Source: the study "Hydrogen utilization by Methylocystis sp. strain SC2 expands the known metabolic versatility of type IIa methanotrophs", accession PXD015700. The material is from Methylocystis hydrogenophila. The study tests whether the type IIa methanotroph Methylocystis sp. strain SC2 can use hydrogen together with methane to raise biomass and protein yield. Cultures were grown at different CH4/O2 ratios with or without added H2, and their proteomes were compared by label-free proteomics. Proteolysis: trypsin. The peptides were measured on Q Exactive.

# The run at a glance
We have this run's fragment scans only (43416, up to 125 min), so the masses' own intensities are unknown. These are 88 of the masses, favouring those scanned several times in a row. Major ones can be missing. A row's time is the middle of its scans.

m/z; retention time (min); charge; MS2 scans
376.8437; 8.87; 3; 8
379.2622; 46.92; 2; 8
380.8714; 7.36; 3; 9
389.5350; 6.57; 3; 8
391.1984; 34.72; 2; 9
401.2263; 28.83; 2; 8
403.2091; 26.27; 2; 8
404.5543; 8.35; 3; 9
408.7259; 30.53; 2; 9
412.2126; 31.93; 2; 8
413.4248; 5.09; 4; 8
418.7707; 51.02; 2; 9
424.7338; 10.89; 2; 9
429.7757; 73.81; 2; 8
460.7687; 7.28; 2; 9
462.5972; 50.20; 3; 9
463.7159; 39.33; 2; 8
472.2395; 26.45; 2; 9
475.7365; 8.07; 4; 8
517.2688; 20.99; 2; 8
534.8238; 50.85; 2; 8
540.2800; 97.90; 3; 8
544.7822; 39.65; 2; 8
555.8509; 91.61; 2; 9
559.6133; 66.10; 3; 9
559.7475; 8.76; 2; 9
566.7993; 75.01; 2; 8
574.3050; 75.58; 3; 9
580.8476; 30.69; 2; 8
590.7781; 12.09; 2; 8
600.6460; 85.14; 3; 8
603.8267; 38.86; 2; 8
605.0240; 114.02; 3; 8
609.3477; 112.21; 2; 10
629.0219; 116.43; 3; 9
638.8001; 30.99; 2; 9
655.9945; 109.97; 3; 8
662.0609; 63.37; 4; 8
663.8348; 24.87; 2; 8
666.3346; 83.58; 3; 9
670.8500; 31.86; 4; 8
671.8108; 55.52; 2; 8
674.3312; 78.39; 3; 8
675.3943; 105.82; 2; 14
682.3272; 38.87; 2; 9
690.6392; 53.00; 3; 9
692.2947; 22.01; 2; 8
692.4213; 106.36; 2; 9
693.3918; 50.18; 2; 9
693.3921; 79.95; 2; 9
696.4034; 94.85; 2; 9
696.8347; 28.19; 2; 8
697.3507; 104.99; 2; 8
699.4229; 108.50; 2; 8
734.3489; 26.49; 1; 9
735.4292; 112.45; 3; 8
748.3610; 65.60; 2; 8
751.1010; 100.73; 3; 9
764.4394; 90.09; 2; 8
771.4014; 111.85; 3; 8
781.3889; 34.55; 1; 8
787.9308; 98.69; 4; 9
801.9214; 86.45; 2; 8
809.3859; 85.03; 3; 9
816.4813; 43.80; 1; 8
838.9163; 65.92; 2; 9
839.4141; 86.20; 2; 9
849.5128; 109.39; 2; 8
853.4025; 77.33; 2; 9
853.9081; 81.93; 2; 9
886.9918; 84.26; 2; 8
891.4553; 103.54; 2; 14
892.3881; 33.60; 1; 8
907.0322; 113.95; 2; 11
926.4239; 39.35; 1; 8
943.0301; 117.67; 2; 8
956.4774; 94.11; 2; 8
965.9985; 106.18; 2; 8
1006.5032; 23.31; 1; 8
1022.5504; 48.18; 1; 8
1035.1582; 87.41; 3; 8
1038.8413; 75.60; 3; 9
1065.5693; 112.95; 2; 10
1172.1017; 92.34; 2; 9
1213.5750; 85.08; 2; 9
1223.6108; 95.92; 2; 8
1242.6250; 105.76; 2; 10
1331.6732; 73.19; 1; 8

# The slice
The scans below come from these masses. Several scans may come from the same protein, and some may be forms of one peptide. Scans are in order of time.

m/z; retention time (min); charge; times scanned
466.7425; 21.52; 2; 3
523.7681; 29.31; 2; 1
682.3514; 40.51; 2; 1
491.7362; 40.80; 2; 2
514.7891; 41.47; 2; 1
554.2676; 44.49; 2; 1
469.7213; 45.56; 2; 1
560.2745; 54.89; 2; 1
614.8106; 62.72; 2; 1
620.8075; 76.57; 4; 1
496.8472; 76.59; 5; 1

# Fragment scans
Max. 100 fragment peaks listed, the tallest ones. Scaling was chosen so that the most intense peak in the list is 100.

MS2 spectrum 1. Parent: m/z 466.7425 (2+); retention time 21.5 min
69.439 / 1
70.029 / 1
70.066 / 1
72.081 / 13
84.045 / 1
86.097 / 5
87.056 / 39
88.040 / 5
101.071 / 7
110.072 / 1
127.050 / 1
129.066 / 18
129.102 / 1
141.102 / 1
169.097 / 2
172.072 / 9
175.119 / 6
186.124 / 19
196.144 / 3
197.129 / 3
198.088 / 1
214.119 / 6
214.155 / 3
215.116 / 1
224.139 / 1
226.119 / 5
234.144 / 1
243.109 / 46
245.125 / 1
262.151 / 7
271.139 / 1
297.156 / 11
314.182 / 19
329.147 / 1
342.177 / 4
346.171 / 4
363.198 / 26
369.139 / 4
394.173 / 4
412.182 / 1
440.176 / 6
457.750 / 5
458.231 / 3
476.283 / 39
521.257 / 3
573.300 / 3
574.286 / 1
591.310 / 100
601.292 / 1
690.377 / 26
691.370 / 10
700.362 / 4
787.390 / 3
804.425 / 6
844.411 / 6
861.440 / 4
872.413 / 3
Labelled peaks:
175.119  y1
262.151  y2
363.198  y3
476.283  y4
591.310  y5
690.377  y6
804.425  y7
861.440  y8
129.066  b2
243.109  b3
342.177  b4
245.125  y2-NH3
346.171  y3-NH3
573.300  y5-H2O
574.286  y5-NH3
787.390  y7-NH3
844.411  y8-NH3
440.176  b5-NH3
101.071  a2
215.116  a3
314.182  a4
458.231  prec-NH3^2
172.072  int. GN
186.124  int. NV-CO
214.119  int. NV
271.139  int. GNV
329.147  int. NVD
72.081  imm V
86.097  imm L/I
87.056  imm N
88.040  imm D
Sequences that fit:
#1 AGNVDITSR (0.99)
From: DUF3617 family protein (EHO51_14980, A0A3G8M9W3, Methylocystis rosea)

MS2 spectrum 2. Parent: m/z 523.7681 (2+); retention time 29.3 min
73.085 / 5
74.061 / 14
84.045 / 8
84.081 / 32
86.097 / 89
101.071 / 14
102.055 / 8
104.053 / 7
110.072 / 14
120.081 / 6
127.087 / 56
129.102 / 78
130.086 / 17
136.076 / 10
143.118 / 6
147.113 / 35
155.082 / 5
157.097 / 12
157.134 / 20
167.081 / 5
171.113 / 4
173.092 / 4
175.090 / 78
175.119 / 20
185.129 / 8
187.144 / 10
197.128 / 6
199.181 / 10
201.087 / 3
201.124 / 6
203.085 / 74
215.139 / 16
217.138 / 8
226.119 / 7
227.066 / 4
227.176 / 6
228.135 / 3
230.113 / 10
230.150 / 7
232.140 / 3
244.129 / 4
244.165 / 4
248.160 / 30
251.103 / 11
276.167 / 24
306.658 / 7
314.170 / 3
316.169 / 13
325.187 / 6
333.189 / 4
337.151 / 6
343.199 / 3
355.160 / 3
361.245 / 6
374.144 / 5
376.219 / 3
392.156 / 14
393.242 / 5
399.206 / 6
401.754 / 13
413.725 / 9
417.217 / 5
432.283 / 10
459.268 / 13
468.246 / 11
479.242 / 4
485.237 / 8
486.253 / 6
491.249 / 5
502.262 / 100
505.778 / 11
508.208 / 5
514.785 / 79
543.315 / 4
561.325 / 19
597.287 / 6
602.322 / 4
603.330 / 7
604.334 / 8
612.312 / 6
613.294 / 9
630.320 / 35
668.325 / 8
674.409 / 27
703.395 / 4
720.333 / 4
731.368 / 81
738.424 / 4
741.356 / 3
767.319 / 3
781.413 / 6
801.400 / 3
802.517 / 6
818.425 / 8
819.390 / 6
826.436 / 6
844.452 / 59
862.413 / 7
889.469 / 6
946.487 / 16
Labelled peaks: no assignments
Sequences that fit: unidentified

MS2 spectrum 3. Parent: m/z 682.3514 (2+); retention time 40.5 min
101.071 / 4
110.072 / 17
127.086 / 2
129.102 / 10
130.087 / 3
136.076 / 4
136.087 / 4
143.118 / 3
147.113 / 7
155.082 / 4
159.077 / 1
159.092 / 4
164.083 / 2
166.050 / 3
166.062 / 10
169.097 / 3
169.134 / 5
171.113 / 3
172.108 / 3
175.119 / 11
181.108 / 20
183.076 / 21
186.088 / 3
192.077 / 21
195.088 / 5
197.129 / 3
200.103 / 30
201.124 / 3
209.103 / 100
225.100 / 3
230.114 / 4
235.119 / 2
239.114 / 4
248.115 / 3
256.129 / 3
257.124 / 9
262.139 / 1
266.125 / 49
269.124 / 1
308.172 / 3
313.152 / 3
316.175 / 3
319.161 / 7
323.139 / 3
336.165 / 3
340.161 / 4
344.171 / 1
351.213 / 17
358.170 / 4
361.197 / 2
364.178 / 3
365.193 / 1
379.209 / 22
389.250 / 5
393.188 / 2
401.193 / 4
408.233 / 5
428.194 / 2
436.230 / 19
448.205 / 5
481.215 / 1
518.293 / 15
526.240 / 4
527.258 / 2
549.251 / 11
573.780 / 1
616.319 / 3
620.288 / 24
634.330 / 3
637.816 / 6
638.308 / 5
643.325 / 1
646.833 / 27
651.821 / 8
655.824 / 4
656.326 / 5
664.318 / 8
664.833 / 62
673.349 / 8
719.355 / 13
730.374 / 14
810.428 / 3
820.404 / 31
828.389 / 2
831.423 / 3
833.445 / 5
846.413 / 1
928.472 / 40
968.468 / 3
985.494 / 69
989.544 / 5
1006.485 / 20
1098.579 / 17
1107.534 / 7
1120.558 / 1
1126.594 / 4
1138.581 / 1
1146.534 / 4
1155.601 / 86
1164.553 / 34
Labelled peaks:
175.119  y1
389.250  y3
518.293  y4
730.374  y6
831.423  y7
928.472  y8
985.494  y9
1098.579  y10
1155.601  y11
646.833  y12^2
209.103  b2
266.125  b3
379.209  b4
436.230  b5
634.330  b7
846.413  b9
968.468  y9-NH3
1138.581  y11-NH3
248.115  b3-H2O
361.197  b4-H2O
616.319  b7-H2O
181.108  a2
351.213  a4
408.233  a5
673.349  prec-H2O^2
127.086  int. GP-CO
143.118  int. GL-CO
155.082  int. GP
171.113  int. GL
195.088  int. HG
256.129  int. GPT
308.172  int. HGL
365.193  int. HGLG
110.072  imm H
Sequences that fit:
#1 AHGLGPTPDELTR (0.99)
From: Thiamine pyrophosphate-binding protein (EHO51_01525, A0A3G8M0S9, Methylocystis rosea)
Further peaks fit a co-eluting peptide: AQGTWTVATEGDK, charge 2, m/z 682.33; its peaks: y1 147.113, b2 200.103, b3 257.124, y2 262.139, y3 319.161, b4 358.170, y4 448.205, y5 549.251, y6 620.288, y7 719.355, y8 820.404, y9 1006.485, y10 1107.534, y11 1164.553

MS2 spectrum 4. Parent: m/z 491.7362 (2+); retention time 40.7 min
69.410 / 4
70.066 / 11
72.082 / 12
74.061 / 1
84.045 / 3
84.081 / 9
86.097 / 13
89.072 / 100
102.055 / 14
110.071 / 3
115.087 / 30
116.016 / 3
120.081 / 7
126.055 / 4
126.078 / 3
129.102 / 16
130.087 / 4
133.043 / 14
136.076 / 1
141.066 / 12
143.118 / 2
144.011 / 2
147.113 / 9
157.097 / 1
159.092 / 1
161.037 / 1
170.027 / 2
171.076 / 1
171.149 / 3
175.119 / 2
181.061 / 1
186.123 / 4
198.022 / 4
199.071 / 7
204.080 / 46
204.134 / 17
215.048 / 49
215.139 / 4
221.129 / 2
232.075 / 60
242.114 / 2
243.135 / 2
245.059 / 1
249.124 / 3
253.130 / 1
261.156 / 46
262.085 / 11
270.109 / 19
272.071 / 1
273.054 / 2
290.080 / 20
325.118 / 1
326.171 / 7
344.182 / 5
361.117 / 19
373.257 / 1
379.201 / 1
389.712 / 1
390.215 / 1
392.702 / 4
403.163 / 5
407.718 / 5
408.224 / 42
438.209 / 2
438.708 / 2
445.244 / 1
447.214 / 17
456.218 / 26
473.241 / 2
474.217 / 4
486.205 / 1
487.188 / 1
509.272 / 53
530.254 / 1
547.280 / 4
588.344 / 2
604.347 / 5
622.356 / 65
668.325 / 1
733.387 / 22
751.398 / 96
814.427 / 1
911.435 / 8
Labelled peaks:
147.113  y1
204.134  y2
261.156  y3
408.224  y4
509.272  y5
622.356  y6
751.398  y7
911.435  y8
456.218  y8^2
232.075  b2
361.117  b3
129.102  y1-H2O
130.087  y1-NH3
186.123  y2-H2O
390.215  y4-H2O
604.347  y6-H2O
733.387  y7-H2O
447.214  y8-H2O^2
204.080  a2
215.139  int. LT
221.129  int. TF-CO
243.135  int. EL
249.124  int. TF
262.085  int. C[+57.0215]E-CO
272.071  int. C[+57.0215]E-H2O
290.080  int. C[+57.0215]E
326.171  int. ELT-H2O
344.182  int. ELT
403.163  int. C[+57.0215]EL
74.061  imm T
84.045  imm E-H2O
84.081  imm K-NH3
86.097  imm L/I
102.055  imm E
120.081  imm F
133.043  imm C(cam)
Sequences that fit:
#1 AC[+57.0215]ELTFGGK (0.99)
From: DUF3617 family protein (EHO51_14980, A0A3G8M9W3, Methylocystis rosea)

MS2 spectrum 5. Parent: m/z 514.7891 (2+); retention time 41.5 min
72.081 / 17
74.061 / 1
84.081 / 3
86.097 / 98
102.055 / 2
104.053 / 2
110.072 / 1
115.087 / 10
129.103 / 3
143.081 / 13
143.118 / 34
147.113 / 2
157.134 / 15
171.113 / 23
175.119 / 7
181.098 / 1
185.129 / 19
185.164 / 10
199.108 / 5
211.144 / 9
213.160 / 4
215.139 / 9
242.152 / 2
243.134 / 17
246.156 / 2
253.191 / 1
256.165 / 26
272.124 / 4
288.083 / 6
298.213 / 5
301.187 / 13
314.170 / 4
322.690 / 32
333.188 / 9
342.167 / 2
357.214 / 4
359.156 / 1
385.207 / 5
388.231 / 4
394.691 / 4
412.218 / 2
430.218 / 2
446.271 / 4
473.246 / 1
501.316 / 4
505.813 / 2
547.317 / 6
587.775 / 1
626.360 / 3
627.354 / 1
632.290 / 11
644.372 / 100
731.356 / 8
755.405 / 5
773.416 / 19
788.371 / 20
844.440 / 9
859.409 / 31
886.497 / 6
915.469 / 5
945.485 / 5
Labelled peaks:
175.119  y1
246.156  y2
333.188  y3
446.271  y4
547.317  y5
644.372  y6
322.690  y6^2
773.416  y7
886.497  y8
143.081  b2
256.165  b3
385.207  b4
626.360  y6-H2O
755.405  y7-H2O
115.087  a2
357.214  a4
157.134  int. AL-CO
171.113  int. PT-CO
181.098  int. PT-H2O
185.129  int. AL
199.108  int. PT
215.139  int. TL
243.134  int. LE
314.170  int. ALE
74.061  imm T
86.097  imm L/I
102.055  imm E
Sequences that fit:
#1 AALEPTLSAR (0.99)
From: Thiamine pyrophosphate-binding protein (EHO51_01525, A0A3G8M0S9, Methylocystis rosea)

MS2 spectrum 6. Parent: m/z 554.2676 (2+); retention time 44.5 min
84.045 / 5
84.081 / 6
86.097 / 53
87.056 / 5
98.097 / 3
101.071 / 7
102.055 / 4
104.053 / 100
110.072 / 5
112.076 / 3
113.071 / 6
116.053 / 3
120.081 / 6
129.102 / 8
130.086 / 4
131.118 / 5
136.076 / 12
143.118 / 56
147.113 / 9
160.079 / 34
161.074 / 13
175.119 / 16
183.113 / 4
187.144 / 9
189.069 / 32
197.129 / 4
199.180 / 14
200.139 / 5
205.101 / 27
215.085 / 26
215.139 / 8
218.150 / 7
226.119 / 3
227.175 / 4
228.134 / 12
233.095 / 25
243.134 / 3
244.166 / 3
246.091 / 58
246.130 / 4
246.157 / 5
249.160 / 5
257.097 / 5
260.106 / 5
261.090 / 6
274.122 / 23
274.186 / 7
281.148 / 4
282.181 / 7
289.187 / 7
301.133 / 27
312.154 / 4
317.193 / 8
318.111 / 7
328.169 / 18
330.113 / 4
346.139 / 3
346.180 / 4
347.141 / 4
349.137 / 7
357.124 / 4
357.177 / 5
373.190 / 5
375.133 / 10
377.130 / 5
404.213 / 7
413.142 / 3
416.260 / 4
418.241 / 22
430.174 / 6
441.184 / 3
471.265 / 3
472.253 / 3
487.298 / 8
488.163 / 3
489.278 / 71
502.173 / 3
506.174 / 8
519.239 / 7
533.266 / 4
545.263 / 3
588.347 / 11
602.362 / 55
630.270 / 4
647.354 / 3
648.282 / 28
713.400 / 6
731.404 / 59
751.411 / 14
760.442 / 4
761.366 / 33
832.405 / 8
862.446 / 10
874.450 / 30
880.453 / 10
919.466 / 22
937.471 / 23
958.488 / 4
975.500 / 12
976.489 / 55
Labelled peaks:
175.119  y1
246.157  y2
317.193  y3
418.241  y4
489.278  y5
602.362  y6
731.404  y7
862.446  y8
919.466  y9
976.489  y10
189.069  b2
246.091  b3
377.130  b4
506.174  b5
471.265  y5-H2O
472.253  y5-NH3
713.400  y7-H2O
488.163  b5-H2O
161.074  a2
349.137  a4
545.263  prec-H2O^2
215.139  int. EI-CO
243.134  int. EI
261.090  int. ME
318.111  int. GME
375.133  int. GGME
84.045  imm E-H2O
86.097  imm L/I
102.055  imm E
104.053  imm M
Sequences that fit:
#1 MGGMEIATAAR (0.99)
From: Thiamine pyrophosphate-binding protein (EHO51_01525, A0A3G8M0S9, Methylocystis rosea)
Further peaks fit a co-eluting peptide: MTLIEDDAAK, charge 2, m/z 553.77; its peaks: y1 147.113, y2 218.150, b2 233.095, y3 289.187, b3 346.180, y4 404.213, y5 519.239, y6 648.282, y7 761.366, y8 874.450, y9 975.500

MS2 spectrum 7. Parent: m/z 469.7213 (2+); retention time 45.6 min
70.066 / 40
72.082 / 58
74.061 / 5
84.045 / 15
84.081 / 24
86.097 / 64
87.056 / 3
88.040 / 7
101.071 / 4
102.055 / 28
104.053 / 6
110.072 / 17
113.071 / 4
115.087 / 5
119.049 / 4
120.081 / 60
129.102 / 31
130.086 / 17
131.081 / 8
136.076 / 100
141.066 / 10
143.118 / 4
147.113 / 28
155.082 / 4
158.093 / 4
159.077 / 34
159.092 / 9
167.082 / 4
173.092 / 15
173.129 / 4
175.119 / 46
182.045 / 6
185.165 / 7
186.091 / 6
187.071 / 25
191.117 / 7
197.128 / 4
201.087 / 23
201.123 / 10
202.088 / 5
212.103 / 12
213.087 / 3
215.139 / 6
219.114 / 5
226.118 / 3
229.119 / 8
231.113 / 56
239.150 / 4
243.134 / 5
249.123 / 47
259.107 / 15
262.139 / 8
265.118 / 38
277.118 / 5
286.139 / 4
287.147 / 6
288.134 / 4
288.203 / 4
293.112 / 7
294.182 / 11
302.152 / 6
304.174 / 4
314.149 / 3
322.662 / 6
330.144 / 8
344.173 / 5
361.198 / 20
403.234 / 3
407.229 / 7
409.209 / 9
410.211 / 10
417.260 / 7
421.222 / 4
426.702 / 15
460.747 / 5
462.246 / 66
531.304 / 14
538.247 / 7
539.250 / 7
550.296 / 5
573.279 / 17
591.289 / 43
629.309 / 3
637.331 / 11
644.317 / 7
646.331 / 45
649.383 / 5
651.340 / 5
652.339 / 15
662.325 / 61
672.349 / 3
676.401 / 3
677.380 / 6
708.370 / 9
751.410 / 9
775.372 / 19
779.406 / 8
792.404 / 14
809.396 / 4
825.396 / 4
Labelled peaks:
175.119  y1
361.198  y2
462.246  y3
591.289  y4
662.325  y5
809.396  y6
277.118  b2
158.093  y1-NH3
344.173  y2-NH3
573.279  y4-H2O
644.317  y5-H2O
322.662  y5-H2O^2
259.107  b2-H2O
330.144  b3-H2O
102.055  a1
249.123  a2
74.061  imm T
84.045  imm E-H2O
120.081  imm F
159.092  imm W
Sequences that fit:
#1 EFAETWR (0.99)
From: Thiamine pyrophosphate-binding protein (EHO51_01525, A0A3G8M0S9, Methylocystis rosea)
Further peaks fit a co-eluting peptide: GTAASFLDR, charge 2, m/z 469.24; its peaks: b2 159.077, y4 550.296, y5 637.331, y6 708.370, y7 779.406

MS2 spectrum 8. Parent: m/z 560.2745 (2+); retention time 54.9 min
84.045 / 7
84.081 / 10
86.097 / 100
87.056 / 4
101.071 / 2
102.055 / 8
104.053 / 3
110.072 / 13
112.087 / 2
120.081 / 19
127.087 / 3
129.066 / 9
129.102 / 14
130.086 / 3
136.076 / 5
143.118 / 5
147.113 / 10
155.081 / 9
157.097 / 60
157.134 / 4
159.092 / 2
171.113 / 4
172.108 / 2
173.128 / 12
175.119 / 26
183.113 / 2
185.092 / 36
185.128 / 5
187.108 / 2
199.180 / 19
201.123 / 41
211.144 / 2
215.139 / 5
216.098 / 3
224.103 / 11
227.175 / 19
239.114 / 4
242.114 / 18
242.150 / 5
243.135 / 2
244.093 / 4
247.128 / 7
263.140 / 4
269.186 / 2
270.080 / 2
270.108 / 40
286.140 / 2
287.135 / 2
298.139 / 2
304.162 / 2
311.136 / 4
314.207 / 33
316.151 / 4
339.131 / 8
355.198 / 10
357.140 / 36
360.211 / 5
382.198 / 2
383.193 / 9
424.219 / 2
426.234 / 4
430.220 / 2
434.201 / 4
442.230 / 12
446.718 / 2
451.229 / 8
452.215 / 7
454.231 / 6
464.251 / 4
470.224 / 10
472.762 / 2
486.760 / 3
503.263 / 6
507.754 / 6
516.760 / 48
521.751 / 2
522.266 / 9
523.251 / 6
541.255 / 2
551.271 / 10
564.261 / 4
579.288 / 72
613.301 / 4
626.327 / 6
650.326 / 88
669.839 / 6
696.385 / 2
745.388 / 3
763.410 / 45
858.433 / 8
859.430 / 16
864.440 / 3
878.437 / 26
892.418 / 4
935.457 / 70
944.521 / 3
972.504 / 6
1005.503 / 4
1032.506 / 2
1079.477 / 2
Labelled peaks:
175.119  y1
304.162  y2
451.229  y3
522.266  y4
579.288  y5
650.326  y6
763.410  y7
878.437  y8
935.457  y9
1032.506  y10
516.760  y10^2
185.092  b2
242.114  b3
357.140  b4
470.224  b5
287.135  y2-NH3
434.201  y3-NH3
507.754  y10-H2O^2
224.103  b3-H2O
339.131  b4-H2O
452.215  b5-H2O
523.251  b6-H2O
157.097  a2
442.230  a5
551.271  prec-H2O^2
101.071  int. AG-CO
127.087  int. PG-CO
129.066  int. AG
155.081  int. PG
157.134  int. LA-CO
185.128  int. LA
242.150  int. LAG
270.108  int. PGD
286.140  int. GDL
383.193  int. PGDL
454.231  int. PGDLA
84.045  imm E-H2O
86.097  imm L/I
102.055  imm E
112.087  imm R-NH3
120.081  imm F
Sequences that fit:
#1 SPGDLAGAFER (0.99)
From: Thiamine pyrophosphate-binding protein (EHO51_01525, A0A3G8M0S9, Methylocystis rosea)

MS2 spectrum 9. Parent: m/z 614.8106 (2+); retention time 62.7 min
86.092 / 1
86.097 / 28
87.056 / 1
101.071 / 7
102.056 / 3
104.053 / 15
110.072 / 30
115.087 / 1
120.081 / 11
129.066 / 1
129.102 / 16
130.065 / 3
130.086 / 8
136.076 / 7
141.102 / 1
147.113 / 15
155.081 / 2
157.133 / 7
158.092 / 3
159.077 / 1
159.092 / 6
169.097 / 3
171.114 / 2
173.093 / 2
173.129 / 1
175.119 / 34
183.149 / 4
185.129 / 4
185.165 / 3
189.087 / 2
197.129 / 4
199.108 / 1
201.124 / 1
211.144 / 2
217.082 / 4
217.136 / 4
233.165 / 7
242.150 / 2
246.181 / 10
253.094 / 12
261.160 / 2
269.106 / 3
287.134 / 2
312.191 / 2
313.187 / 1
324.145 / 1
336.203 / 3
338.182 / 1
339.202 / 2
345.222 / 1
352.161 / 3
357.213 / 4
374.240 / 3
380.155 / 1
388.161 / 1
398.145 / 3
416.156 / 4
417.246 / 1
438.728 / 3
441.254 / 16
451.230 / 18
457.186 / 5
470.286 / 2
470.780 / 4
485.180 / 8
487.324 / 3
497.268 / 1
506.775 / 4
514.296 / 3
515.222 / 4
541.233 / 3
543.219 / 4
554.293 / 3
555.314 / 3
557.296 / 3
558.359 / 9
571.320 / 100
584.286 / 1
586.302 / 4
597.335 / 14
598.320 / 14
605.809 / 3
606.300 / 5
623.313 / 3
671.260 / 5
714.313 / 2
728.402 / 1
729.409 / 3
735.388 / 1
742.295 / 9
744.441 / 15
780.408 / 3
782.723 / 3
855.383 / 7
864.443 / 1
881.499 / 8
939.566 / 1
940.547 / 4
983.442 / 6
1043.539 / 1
Labelled peaks:
147.113  y1
246.181  y2
374.240  y3
487.324  y4
558.359  y5
744.441  y6
881.499  y7
441.254  y7^2
506.775  y8^2
557.296  y9^2
217.082  b2
485.180  b4
671.260  b5
742.295  b6
855.383  b7
983.442  b8
129.102  y1-H2O
130.086  y1-NH3
357.213  y3-NH3
189.087  a2
457.186  a4
605.809  prec-H2O^2
606.300  prec-NH3^2
313.187  int. ALQ
86.097  imm L/I
101.071  imm Q
104.053  imm M
110.072  imm H
159.092  imm W
Sequences that fit:
#1 DTMHWALQVK (0.99)
From: Thiamine pyrophosphate-binding protein (EHO51_01525, A0A3G8M0S9, Methylocystis rosea)

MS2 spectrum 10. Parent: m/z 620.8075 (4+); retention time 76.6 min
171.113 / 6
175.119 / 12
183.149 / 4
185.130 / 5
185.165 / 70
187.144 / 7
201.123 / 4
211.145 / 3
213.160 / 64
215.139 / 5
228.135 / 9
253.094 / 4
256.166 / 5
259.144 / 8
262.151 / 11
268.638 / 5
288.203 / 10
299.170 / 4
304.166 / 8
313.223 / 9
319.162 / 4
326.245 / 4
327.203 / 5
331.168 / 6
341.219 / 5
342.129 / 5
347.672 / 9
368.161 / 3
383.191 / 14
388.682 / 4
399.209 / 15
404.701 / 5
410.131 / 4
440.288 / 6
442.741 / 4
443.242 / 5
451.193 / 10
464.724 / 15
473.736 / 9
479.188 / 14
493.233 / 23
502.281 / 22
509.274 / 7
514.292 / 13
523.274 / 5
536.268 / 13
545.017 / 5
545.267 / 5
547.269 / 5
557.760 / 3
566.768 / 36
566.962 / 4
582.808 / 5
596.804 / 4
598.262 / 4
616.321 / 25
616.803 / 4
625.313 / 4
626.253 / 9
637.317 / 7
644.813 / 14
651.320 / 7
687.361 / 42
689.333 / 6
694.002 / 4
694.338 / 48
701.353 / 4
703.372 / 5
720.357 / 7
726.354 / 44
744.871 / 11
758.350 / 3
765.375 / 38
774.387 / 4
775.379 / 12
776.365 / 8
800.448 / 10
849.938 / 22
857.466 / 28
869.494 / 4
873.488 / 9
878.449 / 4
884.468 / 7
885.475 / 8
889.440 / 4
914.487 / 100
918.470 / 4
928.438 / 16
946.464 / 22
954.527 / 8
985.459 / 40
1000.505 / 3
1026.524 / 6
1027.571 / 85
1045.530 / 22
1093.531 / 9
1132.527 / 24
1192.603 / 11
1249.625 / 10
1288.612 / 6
Labelled peaks:
175.119  y1
262.151  y2
399.209  y3
536.268  y4
268.638  y4^2
637.317  y5
319.162  y5^2
694.338  y6
347.672  y6^2
765.375  y7
383.191  y7^2
928.438  y8
464.724  y8^2
985.459  y9
493.233  y9^2
1132.527  y10
566.768  y10^2
1288.612  y12
644.813  y12^2
701.353  y13^2
744.871  y14^2
849.938  y16^2
566.962  y16^3
918.470  y17^2
694.002  y19^3
726.354  y20^3
545.017  y20^4
775.379  y21^3
304.166  b3
1192.603  b11
596.804  b11^2
1249.625  b12
625.313  b12^2
557.760  y10-H2O^2
342.129  int. PED
368.161  int. FGY
479.188  int. PEDH
545.267  y20^4 13C
Sequences that fit:
#1 GVFPEDHPLSLGVFGYAGTHHSR (0.99)
From: Thiamine pyrophosphate-binding protein (EHO51_01525, A0A3G8M0S9, Methylocystis rosea)
Further peaks fit a co-eluting peptide: IVIGGLANPMVR, charge 2, m/z 620.37; its peaks: b2 213.160, b3 326.245, b5 440.288, y4 502.281, y5 616.321, y6 687.361, y7 800.448, y8 857.466, y9 914.487, y10 1027.571

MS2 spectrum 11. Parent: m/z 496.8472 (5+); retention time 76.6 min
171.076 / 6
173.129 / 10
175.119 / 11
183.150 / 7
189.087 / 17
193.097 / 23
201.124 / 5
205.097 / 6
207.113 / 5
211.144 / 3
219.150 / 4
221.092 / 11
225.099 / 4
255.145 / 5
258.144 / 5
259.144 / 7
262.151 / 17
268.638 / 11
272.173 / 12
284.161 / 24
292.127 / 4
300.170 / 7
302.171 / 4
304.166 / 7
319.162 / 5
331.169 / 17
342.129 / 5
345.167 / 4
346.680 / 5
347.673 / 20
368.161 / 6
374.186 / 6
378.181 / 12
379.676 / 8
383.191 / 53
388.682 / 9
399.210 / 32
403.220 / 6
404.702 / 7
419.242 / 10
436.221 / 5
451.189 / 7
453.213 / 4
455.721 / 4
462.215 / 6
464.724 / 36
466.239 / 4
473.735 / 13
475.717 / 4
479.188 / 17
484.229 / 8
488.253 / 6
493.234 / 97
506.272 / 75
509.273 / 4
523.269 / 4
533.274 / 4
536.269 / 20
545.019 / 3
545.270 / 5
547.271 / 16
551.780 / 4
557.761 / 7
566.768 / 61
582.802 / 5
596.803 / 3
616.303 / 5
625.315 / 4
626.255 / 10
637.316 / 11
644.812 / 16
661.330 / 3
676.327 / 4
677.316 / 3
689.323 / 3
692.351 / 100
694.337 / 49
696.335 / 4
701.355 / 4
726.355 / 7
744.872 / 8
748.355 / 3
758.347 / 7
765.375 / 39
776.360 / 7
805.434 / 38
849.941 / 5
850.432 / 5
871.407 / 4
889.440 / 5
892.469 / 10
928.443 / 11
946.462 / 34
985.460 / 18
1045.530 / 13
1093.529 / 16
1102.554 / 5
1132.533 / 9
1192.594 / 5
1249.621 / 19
Same neutral mass as scan 10, in a different charge state and at about the same time. The peaks in common include that scan's y9^2, y10, y10^2, y12^2, y13^2, y14^2, y16^2 and y20^3.
Labelled peaks:
175.119  y1
262.151  y2
399.210  y3
536.269  y4
268.638  y4^2
637.316  y5
319.162  y5^2
694.337  y6
347.673  y6^2
765.375  y7
383.191  y7^2
928.443  y8
464.724  y8^2
985.460  y9
493.234  y9^2
1132.533  y10
566.768  y10^2
378.181  y10^3
616.303  y11^2
644.812  y12^2
701.355  y13^2
744.872  y14^2
849.941  y16^2
726.355  y20^3
304.166  b3
1192.594  b11
596.803  b11^2
1249.621  b12
625.315  b12^2
676.327  y6-H2O
677.316  y6-NH3
748.355  y7-NH3
374.186  y7-H2O^2
455.721  y8-H2O^2
484.229  y9-H2O^2
557.761  y10-H2O^2
692.351  y13-H2O^2
173.129  int. LS-CO
183.150  int. PL-CO
193.097  int. GY-CO
201.124  int. LS
205.097  int. FG
211.144  int. PL
221.092  int. GY
225.099  int. HS
258.144  int. SLG
292.127  int. GYA
342.129  int. PED
368.161  int. FGY
479.188  int. PEDH
689.323  int. PEDHPL
Sequences that fit:
#1 GVFPEDHPLSLGVFGYAGTHHSR (0.99)
From: Thiamine pyrophosphate-binding protein (EHO51_01525, A0A3G8M0S9, Methylocystis rosea)
Further peaks fit a co-eluting peptide: TSLWSFPR, charge 2, m/z 497.26; its peaks: b2 189.087, y2 272.173, b3 302.171, y3 419.242, b4 488.253, y4 506.272, y6 805.434, y7 892.469

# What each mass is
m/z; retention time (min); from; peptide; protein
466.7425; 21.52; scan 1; AGNVDITSR; DUF3617 family protein (A0A3G8M9W3)
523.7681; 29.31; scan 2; unknown; -
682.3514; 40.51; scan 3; AHGLGPTPDELTR; Thiamine pyrophosphate-binding protein (A0A3G8M0S9)
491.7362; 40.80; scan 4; AC[+57.0215]ELTFGGK; DUF3617 family protein (A0A3G8M9W3)
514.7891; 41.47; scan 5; AALEPTLSAR; Thiamine pyrophosphate-binding protein (A0A3G8M0S9)
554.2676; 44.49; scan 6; MGGMEIATAAR; Thiamine pyrophosphate-binding protein (A0A3G8M0S9)
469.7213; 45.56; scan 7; EFAETWR; Thiamine pyrophosphate-binding protein (A0A3G8M0S9)
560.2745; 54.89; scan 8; SPGDLAGAFER; Thiamine pyrophosphate-binding protein (A0A3G8M0S9)
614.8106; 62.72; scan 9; DTMHWALQVK; Thiamine pyrophosphate-binding protein (A0A3G8M0S9)
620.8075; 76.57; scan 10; GVFPEDHPLSLGVFGYAGTHHSR; Thiamine pyrophosphate-binding protein (A0A3G8M0S9)
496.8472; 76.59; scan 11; GVFPEDHPLSLGVFGYAGTHHSR; Thiamine pyrophosphate-binding protein (A0A3G8M0S9)

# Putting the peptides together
- Scans 1 and 4: 2 peptides of DUF3617 family protein (EHO51_14980, A0A3G8M9W3, Methylocystis rosea). These scans cover residues 81-98 of its 158 residues.
- Scans 3, 5, 6, 7, 8, 9, 10 and 11: 7 peptides of Thiamine pyrophosphate-binding protein (EHO51_01525, A0A3G8M0S9, Methylocystis rosea). These scans cover residues 237-243, 254-276, 298-307, 350-359, 466-476, 498-510 and 532-542 of its 578 residues.